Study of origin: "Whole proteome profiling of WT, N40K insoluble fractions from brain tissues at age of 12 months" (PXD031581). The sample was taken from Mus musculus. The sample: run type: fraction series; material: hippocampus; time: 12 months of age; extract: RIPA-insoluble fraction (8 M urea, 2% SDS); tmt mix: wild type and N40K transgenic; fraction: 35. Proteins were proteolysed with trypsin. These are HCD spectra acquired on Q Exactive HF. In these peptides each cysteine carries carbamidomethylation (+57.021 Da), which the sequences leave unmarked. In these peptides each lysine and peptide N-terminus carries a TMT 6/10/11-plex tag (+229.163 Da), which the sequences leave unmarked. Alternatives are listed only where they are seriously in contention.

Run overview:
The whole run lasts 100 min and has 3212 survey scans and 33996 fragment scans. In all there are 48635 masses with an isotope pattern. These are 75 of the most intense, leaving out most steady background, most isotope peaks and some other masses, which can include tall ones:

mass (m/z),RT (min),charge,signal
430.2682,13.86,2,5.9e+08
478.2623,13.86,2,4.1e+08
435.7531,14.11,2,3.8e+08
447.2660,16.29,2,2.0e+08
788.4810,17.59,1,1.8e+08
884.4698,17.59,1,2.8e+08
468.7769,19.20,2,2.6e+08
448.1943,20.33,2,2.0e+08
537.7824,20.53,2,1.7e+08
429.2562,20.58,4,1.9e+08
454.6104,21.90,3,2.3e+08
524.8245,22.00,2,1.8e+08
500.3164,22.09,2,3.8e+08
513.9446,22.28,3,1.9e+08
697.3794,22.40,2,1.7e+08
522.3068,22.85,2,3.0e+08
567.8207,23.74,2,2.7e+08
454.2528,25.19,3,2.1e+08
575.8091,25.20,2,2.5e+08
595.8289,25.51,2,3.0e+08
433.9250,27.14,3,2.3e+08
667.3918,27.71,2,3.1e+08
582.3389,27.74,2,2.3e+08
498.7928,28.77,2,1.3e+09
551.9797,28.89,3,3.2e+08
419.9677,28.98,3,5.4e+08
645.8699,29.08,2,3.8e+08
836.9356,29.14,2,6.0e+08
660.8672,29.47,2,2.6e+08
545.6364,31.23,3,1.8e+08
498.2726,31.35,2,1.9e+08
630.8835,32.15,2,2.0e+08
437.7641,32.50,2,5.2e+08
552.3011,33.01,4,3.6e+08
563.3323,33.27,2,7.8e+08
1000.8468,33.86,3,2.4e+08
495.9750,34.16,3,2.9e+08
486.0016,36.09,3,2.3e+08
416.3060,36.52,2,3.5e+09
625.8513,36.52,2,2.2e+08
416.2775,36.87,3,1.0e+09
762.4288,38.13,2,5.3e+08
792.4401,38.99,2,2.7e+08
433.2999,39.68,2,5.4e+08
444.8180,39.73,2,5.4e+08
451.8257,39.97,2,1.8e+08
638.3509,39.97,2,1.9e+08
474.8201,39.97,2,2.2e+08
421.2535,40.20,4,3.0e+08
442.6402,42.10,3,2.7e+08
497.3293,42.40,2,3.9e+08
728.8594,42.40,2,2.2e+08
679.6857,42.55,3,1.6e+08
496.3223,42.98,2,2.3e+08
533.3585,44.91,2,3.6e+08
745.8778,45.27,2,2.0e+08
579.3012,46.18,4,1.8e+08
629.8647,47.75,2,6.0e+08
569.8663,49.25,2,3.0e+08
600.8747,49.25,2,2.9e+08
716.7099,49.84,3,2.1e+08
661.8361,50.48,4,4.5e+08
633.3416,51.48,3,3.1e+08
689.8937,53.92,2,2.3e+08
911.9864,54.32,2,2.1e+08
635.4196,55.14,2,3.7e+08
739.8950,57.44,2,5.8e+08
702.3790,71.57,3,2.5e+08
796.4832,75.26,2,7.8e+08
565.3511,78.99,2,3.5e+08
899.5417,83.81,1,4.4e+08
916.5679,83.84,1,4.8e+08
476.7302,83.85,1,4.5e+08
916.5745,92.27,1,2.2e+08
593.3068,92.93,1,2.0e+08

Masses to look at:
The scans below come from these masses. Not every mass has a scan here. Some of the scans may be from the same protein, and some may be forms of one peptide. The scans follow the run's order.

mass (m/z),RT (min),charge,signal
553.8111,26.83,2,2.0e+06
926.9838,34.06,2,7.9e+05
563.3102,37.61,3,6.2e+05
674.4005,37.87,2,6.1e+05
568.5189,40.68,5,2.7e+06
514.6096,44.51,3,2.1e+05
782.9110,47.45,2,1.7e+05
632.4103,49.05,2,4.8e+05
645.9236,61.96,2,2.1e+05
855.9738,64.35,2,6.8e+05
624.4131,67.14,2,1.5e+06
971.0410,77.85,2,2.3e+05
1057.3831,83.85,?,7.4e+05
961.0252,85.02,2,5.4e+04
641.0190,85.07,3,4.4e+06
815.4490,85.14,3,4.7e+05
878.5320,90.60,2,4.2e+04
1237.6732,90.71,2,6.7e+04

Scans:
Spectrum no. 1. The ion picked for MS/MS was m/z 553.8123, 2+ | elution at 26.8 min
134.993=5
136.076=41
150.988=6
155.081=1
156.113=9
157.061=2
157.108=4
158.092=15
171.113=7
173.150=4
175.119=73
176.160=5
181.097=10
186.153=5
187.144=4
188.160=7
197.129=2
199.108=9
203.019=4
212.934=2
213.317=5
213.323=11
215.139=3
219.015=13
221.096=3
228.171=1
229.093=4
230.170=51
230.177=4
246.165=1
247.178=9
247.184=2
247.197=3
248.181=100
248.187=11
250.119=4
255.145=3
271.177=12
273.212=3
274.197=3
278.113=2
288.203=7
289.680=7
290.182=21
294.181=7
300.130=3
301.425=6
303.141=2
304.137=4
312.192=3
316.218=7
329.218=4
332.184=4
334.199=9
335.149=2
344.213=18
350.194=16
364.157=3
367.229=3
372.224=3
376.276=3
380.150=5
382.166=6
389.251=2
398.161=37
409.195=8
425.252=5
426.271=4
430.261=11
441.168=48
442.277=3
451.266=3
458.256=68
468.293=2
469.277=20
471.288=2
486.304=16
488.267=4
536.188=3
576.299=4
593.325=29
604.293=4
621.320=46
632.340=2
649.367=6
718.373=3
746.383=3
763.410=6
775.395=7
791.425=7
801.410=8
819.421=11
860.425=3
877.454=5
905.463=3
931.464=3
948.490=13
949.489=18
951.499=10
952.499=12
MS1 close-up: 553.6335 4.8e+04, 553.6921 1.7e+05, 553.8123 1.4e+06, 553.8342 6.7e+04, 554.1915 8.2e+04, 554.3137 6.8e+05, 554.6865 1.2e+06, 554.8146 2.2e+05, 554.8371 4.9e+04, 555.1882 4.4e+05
First choice: NNYPTIR, 99%
Annotated peaks: Imm-Y 136.076 | y(1)-H2O+ 157.108 | y(1)-NH3+ 158.092 | y(1)+ 175.119 | tag ion 230.170 | y(2)-NH3+ 271.177 | y(2)+ 288.203 | int. PTI-H2O 294.181 | int. PTI 312.192 | a(1)+ 316.218 | b(1)+ 344.213 | y(3)-NH3+ 372.224 | y(3)+ 389.251 | a(2)+ 430.261 | b(2)+ 458.256 | y(4)-H2O+ 468.293 | y(4)-NH3+ 469.277 | y(4)+ 486.304 | a(3)+ 593.325 | b(3)-NH3+ 604.293 | b(3)+ 621.320 | y(5)-NH3+ 632.340 | y(5)+ 649.367 | b(4)+ 718.373 | y(6)-NH3+ 746.383 | y(6)+ 763.410 | a(5)+ 791.425 | b(5)-H2O+ 801.410 | b(5)+ 819.421

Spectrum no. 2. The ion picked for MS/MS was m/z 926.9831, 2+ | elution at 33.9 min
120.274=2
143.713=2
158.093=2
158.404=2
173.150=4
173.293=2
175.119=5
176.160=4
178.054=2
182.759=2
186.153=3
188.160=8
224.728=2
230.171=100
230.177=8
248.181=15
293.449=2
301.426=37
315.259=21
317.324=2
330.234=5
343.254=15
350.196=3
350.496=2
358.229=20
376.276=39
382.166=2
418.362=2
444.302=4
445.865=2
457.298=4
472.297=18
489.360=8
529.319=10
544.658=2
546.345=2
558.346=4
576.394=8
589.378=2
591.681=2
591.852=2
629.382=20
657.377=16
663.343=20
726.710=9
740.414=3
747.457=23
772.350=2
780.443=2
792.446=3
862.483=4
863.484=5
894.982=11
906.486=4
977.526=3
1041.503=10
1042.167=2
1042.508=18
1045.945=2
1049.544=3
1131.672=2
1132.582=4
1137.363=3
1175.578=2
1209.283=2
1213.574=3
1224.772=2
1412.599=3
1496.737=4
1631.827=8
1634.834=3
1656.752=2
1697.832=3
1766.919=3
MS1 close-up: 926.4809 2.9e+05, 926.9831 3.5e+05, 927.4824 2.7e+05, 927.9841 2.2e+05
First choice: LEGQM(ox)GEDGNSIK as its M+1 isotope, 90%
Annotated peaks: tag ion 230.171 | a(1)+ 315.259 | b(1)+ 343.254 | y(1)+ 376.276 | a(2)+ 444.302 | b(2)+ 472.297 | y(2)+ 489.360 | b(3)+ 529.319 | y(3)+ 576.394 | b(4)+ 657.377 | b(5)-CH4SO+ 740.414 | y(5)+ 747.457 | y(6)+ 862.483 | y(6)+ isotope 863.484 | b(8)-CH4SO+ 1041.503 | b(8)-CH4SO+ isotope 1042.508
Apparently also in the isolation window: QVTAYNAVNNSTVSR/2 at m/z 926.99, with y(1)+ 175.119 | b(2)+ 457.298 | b(3)+ 558.346 | b(4)+ 629.382 | y(6)+ 663.343 | b(5)+ 792.446 | b(6)+ 906.486 | b(7)+ 977.526

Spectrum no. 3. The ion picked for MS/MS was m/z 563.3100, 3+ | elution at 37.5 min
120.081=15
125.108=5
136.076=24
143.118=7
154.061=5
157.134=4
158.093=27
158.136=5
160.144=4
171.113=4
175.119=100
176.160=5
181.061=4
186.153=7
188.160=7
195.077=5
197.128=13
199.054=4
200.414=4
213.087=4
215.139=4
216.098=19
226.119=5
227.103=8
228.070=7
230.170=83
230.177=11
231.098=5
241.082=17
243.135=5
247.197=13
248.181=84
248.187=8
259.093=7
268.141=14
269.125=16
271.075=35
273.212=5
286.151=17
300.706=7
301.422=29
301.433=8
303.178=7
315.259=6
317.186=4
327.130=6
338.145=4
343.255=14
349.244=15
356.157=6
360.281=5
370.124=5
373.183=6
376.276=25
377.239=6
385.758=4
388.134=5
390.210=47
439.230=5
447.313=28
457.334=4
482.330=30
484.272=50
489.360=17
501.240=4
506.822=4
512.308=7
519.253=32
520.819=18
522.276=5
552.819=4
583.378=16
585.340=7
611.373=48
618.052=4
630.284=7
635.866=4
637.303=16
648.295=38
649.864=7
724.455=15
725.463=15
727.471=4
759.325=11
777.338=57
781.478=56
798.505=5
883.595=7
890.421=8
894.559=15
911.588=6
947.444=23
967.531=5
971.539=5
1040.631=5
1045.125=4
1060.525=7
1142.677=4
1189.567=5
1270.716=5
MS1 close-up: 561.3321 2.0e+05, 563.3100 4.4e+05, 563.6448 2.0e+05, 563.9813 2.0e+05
First choice: IRELGIEEESQR, 99%
Annotated peaks: int. LG-CO 143.118 | y(1)-NH3+ 158.093 | int. LG 171.113 | y(1)+ 175.119 | int. EL-CO 215.139 | int. SQ 216.098 | tag ion 230.170 | int. EE-CO 231.098 | int. EE-H2O 241.082 | int. EL 243.135 | int. EE 259.093 | y(2)-NH3+ 286.151 | y(2)+ 303.178 | a(1)+ 315.259 | b(1)+ 343.255 | int. EEE-H2O 370.124 | y(3)-NH3+ 373.183 | int. EEE 388.134 | y(3)+ 390.210 | b(2)-NH3+ 482.330 | y(4)-H2O+ 501.240 | b(7)-NH3++ 512.308 | y(4)+ 519.253 | b(7)++ 520.819 | b(8)++ 585.340 | b(3)-NH3+ 611.373 | y(5)-H2O+ 630.284 | y(5)+ 648.295 | b(9)++ 649.864 | b(4)-NH3+ 724.455 | y(6)-H2O+ 759.325 | y(6)+ 777.338 | b(5)-NH3+ 781.478 | b(5)+ 798.505 | a(6)+ 883.595 | y(7)+ 890.421 | b(6)-NH3+ 894.559 | b(6)+ 911.588 | y(8)+ 947.444 | b(7)+ 1040.631 | y(9)+ 1060.525 | y(10)+ 1189.567

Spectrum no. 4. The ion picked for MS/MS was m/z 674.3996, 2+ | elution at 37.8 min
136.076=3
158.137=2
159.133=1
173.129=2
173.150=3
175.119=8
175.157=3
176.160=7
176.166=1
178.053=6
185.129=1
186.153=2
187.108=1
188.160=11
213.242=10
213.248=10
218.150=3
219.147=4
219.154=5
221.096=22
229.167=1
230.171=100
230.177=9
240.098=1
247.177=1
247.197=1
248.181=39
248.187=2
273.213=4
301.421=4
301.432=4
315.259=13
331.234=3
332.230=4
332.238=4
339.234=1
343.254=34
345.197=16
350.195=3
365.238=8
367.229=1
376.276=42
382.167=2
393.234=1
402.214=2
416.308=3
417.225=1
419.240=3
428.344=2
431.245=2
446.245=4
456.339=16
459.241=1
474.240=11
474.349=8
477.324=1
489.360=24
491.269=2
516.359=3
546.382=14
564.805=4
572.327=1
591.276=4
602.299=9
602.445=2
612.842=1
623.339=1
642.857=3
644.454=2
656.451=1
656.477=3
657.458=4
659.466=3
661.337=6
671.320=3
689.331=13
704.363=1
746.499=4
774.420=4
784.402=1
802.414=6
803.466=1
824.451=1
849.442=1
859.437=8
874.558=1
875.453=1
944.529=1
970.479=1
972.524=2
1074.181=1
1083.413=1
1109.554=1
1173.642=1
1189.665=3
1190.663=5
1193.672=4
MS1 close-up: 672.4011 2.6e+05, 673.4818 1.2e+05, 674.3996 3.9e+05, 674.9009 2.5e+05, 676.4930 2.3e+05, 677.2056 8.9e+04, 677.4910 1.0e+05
First choice: DEQSIGLK, 99%
Annotated peaks: tag ion 230.171 | b(1)+ 345.197 | y(5)-NH3++ 365.238 | y(1)+ 376.276 | a(2)+ 446.245 | b(2)+ 474.240 | y(2)+ 489.360 | y(3)+ 546.382 | b(3)+ 602.299 | y(4)+ 659.466 | a(4)+ 661.337 | b(4)-H2O+ 671.320 | b(4)+ 689.331 | y(5)+ 746.499 | a(5)+ 774.420 | b(5)-H2O+ 784.402 | b(5)+ 802.414 | b(6)+ 859.437 | y(6)+ 874.558 | a(7)+ 944.529 | b(7)+ 972.524

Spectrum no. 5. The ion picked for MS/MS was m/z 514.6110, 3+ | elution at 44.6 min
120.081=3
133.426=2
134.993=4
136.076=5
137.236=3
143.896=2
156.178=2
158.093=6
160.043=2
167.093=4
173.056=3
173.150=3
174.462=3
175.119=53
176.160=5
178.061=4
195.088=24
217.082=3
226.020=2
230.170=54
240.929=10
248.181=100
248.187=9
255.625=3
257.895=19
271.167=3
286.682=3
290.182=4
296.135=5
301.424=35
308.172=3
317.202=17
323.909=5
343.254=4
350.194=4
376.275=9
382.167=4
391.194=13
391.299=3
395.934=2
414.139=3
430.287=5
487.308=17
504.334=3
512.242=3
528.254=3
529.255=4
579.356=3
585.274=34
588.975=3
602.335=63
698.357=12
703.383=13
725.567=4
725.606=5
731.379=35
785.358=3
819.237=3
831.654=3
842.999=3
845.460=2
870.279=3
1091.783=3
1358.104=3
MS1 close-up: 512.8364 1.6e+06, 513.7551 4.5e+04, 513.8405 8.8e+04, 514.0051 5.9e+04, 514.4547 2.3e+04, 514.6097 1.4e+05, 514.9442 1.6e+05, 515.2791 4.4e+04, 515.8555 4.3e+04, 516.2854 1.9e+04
First choice: SLGDELLGHTDR, 99%
Annotated peaks: y(1)-NH3+ 158.093 | y(1)+ 175.119 | tag ion 230.170 | y(4)-H2O++ 255.625 | int. GHT 296.135 | int. LGH 308.172 | b(1)+ 317.202 | y(3)+ 391.194 | b(2)+ 430.287 | b(3)+ 487.308 | y(4)+ 528.254 | y(5)+ 585.274 | b(4)+ 602.335 | y(6)+ 698.357 | a(5)+ 703.383 | b(5)+ 731.379

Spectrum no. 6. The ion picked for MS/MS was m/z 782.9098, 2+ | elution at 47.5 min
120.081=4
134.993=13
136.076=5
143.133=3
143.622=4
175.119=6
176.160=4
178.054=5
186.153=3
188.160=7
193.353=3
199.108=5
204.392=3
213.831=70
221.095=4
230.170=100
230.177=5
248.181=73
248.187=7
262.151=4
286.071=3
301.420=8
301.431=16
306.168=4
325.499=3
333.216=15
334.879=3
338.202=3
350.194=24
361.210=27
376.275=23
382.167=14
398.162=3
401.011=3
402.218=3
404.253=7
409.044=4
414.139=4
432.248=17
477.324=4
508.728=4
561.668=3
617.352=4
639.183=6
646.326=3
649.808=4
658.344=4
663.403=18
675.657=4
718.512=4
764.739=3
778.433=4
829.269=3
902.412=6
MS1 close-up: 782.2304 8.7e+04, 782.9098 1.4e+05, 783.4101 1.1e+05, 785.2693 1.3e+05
First choice: MAPEEDWTK, 99%
Annotated peaks: tag ion 230.170 | a(1)+ 333.216 | b(1)+ 361.210 | y(1)+ 376.275 | a(2)+ 404.253 | b(2)+ 432.248 | y(2)+ 477.324 | b(4)+ 658.344 | y(3)+ 663.403 | y(4)+ 778.433 | b(6)+ 902.412

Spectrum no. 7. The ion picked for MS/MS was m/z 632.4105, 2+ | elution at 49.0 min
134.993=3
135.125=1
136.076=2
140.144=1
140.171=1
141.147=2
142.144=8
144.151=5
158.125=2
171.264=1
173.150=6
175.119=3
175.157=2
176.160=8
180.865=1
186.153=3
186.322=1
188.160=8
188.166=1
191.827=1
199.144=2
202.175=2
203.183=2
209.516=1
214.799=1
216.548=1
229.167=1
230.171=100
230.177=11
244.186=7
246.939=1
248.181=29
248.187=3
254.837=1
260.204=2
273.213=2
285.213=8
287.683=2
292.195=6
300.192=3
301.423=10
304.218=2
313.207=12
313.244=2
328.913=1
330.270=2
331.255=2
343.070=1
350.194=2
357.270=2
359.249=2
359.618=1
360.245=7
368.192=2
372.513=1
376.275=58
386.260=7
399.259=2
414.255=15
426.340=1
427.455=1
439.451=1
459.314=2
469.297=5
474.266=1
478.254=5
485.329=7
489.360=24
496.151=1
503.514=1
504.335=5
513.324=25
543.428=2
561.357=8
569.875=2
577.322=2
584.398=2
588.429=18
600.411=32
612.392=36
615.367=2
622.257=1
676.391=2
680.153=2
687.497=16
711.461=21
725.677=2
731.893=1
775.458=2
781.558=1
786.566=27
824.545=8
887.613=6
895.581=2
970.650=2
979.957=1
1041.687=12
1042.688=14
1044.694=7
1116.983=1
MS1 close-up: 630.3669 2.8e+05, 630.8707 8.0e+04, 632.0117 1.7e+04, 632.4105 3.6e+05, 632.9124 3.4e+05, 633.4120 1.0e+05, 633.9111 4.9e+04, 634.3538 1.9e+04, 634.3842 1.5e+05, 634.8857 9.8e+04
First choice: M(ox)TVVVLK, 99%
Annotated peaks: tag ion 230.171 | int. TVV 300.192 | y(1)-NH3+ 359.249 | y(1)+ 376.275 | int. TVVV 399.259 | b(2)-CH4SO+ 414.255 | b(2)+ 478.254 | y(2)+ 489.360 | b(3)-CH4SO+ 513.324 | b(3)+ 577.322 | y(3)+ 588.429 | parent-CH4SO++ 600.411 | b(4)-CH4SO+ 612.392 | b(4)+ 676.391 | y(4)+ 687.497 | b(5)-CH4SO+ 711.461 | b(5)+ 775.458 | y(5)+ 786.566 | b(6)-CH4SO+ 824.545 | y(6)+ 887.613

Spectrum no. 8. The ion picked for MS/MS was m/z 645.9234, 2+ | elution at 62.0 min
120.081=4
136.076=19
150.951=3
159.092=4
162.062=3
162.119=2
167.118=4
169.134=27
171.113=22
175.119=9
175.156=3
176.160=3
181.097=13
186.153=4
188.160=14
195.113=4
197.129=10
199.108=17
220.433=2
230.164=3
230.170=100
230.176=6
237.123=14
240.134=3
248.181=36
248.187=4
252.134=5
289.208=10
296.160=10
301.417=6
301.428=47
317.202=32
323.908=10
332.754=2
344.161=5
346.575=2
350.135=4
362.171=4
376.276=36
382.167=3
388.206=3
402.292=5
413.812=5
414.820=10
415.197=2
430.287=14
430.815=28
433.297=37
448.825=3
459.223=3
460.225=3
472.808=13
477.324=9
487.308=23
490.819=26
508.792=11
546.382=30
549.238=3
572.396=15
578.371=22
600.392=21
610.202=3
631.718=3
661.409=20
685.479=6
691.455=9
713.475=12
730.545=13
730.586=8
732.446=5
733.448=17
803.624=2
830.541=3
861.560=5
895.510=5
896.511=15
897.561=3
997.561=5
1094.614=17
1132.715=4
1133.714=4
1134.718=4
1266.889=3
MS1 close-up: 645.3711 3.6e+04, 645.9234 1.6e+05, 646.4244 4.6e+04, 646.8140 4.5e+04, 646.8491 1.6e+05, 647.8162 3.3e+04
First choice: SLGLLTTK, 99%
Annotated peaks: tag ion 230.170 | a(1)+ 289.208 | b(1)+ 317.202 | y(1)+ 376.276 | a(2)+ 402.292 | b(2)+ 430.287 | y(2)+ 477.324 | b(3)+ 487.308 | a(4)+ 572.396 | y(3)+ 578.371 | b(4)+ 600.392 | a(5)+ 685.479 | y(4)+ 691.455 | b(5)+ 713.475 | y(6)+ 861.560 | b(7)-H2O+ 897.561

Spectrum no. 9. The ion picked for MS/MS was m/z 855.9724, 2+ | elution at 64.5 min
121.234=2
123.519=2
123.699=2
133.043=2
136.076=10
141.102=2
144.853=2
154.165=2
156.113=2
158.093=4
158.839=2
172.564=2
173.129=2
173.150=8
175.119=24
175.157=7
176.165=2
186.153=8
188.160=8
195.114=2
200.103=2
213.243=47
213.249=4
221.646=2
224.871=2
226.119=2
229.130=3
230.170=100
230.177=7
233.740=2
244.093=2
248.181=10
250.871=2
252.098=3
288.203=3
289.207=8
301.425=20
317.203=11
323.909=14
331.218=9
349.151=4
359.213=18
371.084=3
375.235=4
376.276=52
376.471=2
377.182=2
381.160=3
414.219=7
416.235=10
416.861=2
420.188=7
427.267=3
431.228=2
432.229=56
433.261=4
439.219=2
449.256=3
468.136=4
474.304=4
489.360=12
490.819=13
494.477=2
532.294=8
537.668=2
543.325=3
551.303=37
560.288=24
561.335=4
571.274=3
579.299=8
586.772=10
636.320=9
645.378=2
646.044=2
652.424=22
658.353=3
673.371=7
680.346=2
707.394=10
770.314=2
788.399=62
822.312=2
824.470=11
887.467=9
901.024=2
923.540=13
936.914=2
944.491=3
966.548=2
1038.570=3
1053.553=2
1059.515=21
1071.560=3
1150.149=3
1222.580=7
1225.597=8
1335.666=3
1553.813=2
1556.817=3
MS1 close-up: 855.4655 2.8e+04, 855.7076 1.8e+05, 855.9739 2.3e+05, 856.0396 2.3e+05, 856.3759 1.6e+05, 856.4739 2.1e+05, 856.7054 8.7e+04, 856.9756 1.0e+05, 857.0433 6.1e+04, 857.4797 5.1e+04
First choice: SDQLDVGDYIK, 99%
Annotated peaks: Imm-Y 136.076 | tag ion 230.170 | a(1)+ 289.207 | b(1)+ 317.203 | y(1)+ 376.276 | b(2)-H2O+ 414.219 | b(2)+ 432.229 | y(2)+ 489.360 | a(3)+ 532.294 | b(3)+ 560.288 | a(4)+ 645.378 | y(3)+ 652.424 | b(4)+ 673.371 | b(5)+ 788.399 | y(5)+ 824.470 | b(6)+ 887.467 | y(6)+ 923.540 | b(7)+ 944.491 | y(7)+ 1038.570 | b(8)+ 1059.515 | b(9)+ 1222.580 | b(10)+ 1335.666

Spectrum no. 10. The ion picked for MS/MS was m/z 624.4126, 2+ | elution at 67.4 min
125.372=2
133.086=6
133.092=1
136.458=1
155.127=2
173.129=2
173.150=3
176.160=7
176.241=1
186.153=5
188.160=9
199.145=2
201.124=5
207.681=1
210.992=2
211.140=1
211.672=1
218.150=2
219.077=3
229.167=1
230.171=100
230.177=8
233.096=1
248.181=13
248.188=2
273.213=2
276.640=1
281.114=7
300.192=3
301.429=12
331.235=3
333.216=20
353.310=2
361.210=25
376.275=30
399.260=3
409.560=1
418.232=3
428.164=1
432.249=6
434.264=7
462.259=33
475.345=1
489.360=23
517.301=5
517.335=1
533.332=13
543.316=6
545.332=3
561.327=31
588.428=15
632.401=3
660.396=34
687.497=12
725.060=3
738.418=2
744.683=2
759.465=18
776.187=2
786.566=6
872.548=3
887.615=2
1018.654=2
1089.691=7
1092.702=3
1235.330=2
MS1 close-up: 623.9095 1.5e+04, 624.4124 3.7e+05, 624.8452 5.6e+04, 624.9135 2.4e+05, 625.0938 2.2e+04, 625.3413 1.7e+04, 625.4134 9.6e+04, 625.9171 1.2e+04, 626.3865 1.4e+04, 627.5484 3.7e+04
Relative to scan 7, the neutral mass is about 16.00 Da lighter. Shared peaks include scan 7's y(1)+, y(2)+, y(3)+, y(4)+, y(5)+ and y(6)+. Moved by the same mass: scan 7's b(2)+ to 462.259, b(3)+ to 561.327, b(4)+ to 660.396, b(5)+ to 759.465.
First choice: MTVVVLK, 99%
Annotated peaks: int. TV-CO 173.129 | int. VV 199.145 | int. TV 201.124 | tag ion 230.171 | int. TVV 300.192 | a(1)+ 333.216 | b(1)+ 361.210 | y(1)+ 376.275 | int. TVVV 399.260 | a(2)+ 434.264 | b(2)+ 462.259 | y(2)+ 489.360 | a(3)+ 533.332 | b(3)-H2O+ 543.316 | b(3)+ 561.327 | y(3)+ 588.428 | a(4)+ 632.401 | b(4)+ 660.396 | y(4)+ 687.497 | b(5)+ 759.465 | y(5)+ 786.566 | b(6)+ 872.548 | y(6)+ 887.615

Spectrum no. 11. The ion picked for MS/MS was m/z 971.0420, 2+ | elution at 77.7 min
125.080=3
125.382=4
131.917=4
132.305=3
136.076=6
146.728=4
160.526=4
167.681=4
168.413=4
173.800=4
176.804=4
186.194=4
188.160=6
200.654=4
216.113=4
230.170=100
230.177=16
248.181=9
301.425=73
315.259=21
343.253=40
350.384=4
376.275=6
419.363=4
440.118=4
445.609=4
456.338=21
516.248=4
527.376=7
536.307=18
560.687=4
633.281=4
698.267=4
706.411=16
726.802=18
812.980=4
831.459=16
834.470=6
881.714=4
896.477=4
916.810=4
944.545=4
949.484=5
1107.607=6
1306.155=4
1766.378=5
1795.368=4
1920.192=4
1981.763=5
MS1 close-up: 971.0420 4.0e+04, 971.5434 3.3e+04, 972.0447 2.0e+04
First choice: LIACGSLYQGICK, 99%
Annotated peaks: Imm-Y 136.076 | tag ion 230.170 | a(1)+ 315.259 | b(1)+ 343.253 | y(1)+ 376.275 | b(2)+ 456.338 | b(3)+ 527.376 | y(2)+ 536.307 | y(4)+ 706.411 | b(6)+ 831.459 | y(5)+ 834.470 | b(7)+ 944.545 | b(8)+ 1107.607

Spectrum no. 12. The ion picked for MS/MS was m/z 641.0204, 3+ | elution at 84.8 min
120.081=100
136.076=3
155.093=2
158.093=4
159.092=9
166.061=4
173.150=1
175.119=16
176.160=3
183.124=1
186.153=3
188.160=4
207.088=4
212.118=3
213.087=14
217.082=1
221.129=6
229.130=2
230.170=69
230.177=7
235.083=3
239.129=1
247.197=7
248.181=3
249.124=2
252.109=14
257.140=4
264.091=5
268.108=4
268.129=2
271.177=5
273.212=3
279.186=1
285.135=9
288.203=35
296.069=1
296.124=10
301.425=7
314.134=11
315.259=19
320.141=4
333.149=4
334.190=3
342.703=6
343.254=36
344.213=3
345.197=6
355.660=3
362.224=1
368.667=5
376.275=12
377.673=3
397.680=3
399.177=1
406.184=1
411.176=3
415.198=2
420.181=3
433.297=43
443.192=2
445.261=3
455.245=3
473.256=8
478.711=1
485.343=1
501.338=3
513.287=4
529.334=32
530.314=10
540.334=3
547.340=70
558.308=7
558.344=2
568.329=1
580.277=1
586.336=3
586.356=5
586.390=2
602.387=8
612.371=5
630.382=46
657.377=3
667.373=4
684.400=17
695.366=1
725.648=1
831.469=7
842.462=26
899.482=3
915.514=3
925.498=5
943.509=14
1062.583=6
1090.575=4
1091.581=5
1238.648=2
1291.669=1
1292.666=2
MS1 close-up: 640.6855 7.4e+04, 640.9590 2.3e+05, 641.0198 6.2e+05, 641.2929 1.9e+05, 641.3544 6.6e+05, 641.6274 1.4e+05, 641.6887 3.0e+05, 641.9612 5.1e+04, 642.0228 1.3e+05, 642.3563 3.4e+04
First choice: IWTPDTFFHNGK, 99%
Annotated peaks: Imm-F 120.081 | Imm-W 159.092 | int. PD 213.087 | int. DT 217.082 | int. TF-CO 221.129 | tag ion 230.170 | int. TF 249.124 | int. HN 252.109 | int. FH-CO 257.140 | int. FH 285.135 | int. TPD-H2O 296.124 | int. TPD 314.134 | a(1)+ 315.259 | y(4)-NH3++ 334.190 | y(4)++ 342.703 | b(1)+ 343.254 | y(1)+ 376.275 | int. FHN 399.177 | y(2)+ 433.297 | a(2)+ 501.338 | b(2)+ 529.334 | y(3)-NH3+ 530.314 | y(3)+ 547.340 | a(3)+ 602.387 | b(3)-H2O+ 612.371 | b(3)+ 630.382 | y(4)-NH3+ 667.373 | y(4)+ 684.400 | y(5)+ 831.469 | b(5)+ 842.462 | a(6)+ 915.514 | b(6)-H2O+ 925.498 | b(6)+ 943.509 | a(7)+ 1062.583 | b(7)+ 1090.575 | b(7)+ isotope 1091.581 | y(9)+ 1291.669

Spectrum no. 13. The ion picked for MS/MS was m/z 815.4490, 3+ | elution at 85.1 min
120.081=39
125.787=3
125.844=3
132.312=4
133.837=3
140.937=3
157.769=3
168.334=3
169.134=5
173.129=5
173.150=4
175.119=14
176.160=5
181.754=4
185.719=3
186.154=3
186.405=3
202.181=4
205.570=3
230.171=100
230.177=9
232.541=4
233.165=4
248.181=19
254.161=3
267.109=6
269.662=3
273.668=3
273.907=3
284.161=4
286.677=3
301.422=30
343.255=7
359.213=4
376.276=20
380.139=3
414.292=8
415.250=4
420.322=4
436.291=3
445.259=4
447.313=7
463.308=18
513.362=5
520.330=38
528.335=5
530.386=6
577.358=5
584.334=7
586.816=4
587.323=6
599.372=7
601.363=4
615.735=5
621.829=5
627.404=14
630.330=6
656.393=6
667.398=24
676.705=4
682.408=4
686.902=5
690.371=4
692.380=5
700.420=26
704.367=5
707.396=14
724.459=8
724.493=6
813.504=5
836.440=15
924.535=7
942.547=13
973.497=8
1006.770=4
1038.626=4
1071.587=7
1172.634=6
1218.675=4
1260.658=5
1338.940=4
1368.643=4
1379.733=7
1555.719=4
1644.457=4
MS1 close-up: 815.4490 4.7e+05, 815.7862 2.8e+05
First choice: GQLATLEETVTVHEMEAK, 90%
Annotated peaks: tag ion 230.171 | y(1)+ 376.276 | b(2)+ 415.250 | y(2)+ 447.313 | b(3)+ 528.335 | b(4)+ 599.372 | b(5)-H2O+ 682.408 | y(4)-NH3+ 690.371 | b(5)+ 700.420 | y(4)+ 707.396 | b(6)+ 813.504 | y(5)+ 836.440 | b(7)-H2O+ 924.535 | b(7)+ 942.547 | y(6)+ 973.497 | b(8)+ 1071.587 | b(9)+ 1172.634

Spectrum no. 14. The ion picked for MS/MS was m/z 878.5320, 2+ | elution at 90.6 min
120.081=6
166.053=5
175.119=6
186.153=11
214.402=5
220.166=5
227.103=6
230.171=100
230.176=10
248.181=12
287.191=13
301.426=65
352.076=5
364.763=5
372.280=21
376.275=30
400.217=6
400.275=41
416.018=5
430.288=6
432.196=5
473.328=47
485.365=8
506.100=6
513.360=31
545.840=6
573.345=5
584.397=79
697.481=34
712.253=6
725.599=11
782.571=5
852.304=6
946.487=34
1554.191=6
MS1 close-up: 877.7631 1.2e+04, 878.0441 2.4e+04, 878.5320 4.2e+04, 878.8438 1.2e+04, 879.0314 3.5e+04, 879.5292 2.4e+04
First choice: GLIALLPCESPK, 99%
Annotated peaks: tag ion 230.171 | b(1)+ 287.191 | a(2)+ 372.280 | y(1)+ 376.275 | b(2)+ 400.275 | y(2)+ 473.328 | a(3)+ 485.365 | b(3)+ 513.360 | b(4)+ 584.397 | b(5)+ 697.481 | y(6)+ 946.487

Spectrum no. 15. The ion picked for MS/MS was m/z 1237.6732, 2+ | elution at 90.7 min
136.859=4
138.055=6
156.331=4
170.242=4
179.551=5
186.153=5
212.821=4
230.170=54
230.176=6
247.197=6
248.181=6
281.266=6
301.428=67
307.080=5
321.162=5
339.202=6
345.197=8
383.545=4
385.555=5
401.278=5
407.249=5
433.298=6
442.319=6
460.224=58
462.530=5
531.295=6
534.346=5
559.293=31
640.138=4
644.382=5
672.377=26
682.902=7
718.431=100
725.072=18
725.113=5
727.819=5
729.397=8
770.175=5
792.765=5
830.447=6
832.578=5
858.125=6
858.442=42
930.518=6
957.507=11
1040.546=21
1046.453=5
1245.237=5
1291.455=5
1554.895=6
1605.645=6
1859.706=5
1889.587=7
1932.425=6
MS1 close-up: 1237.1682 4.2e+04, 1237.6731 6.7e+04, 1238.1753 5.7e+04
First choice: DDVIGEVM(ox)VPLAGVDPSTGK as its M+1 isotope, 95%; or DDVIGEVMVP(ox)LAGVDPSTGK as its M+1 isotope, 5%
The site of the modification is ambiguous.
Annotated peaks under the best match: tag ion 230.170 | int. PLAG 339.202 | b(1)+ 345.197 | y(2)+ 433.298 | b(2)+ 460.224 | a(3)+ 531.295 | y(3)+ 534.346 | b(3)+ 559.293 | a(4)+ 644.382 | b(4)+ 672.377 | y(5)+ 718.431 | b(5)+ 729.397 | a(6)+ 830.447 | b(6)+ 858.442 | b(7)+ 957.507 | b(8)-CH4SO+ 1040.546

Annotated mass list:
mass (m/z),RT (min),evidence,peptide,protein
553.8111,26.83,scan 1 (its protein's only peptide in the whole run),NNYPTIR,Vps33a (rests on one peptide)
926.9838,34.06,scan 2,LEGQM(ox)GEDGNSIK as its M+1 isotope,Ncam1
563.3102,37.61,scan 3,IRELGIEEESQR,Ccdc170
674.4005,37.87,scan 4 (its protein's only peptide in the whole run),DEQSIGLK,Ptprf (rests on one peptide)
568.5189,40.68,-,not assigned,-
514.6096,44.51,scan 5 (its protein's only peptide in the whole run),SLGDELLGHTDR,Gpatch4 (rests on one peptide)
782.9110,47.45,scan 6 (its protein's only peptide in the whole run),MAPEEDWTK,Pofut2 (rests on one peptide)
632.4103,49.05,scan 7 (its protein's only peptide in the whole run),M(ox)TVVVLK,Syt11 (rests on one peptide)
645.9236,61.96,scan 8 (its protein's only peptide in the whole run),SLGLLTTK,E2f4 (or a close relative) (rests on one peptide)
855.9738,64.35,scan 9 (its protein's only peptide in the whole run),SDQLDVGDYIK,Grip1 (rests on one peptide)
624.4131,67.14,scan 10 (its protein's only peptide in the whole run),MTVVVLK,Syt11 (rests on one peptide)
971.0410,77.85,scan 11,LIACGSLYQGICK,Plxna4
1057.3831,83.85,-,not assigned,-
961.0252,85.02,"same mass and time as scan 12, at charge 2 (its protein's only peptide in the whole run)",IWTPDTFFHNGK,Gabra1 (or a close relative) (rests on one peptide)
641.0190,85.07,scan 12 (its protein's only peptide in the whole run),IWTPDTFFHNGK,Gabra1 (or a close relative) (rests on one peptide)
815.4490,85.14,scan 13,GQLATLEETVTVHEMEAK,Ccdc170
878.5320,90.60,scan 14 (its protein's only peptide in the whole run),GLIALLPCESPK,Armh1 (rests on one peptide)
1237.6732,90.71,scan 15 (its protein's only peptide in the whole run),DDVIGEVM(ox)VPLAGVDPSTGK as its M+1 isotope (site uncertain),Syt11 (rests on one peptide)

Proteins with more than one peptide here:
- Scans 3 and 13: 2 peptides of Coiled-coil domain containing 170 (Ccdc170, D3YXL0). These scans cover residues 212-229 and 355-366 of its 722 residues.
- Scans 7, 10 and 15: 2 peptides of Synaptotagmin-11 (Syt11, Q9R0N3). These scans cover residues 254-273 and 307-313 of its 430 residues.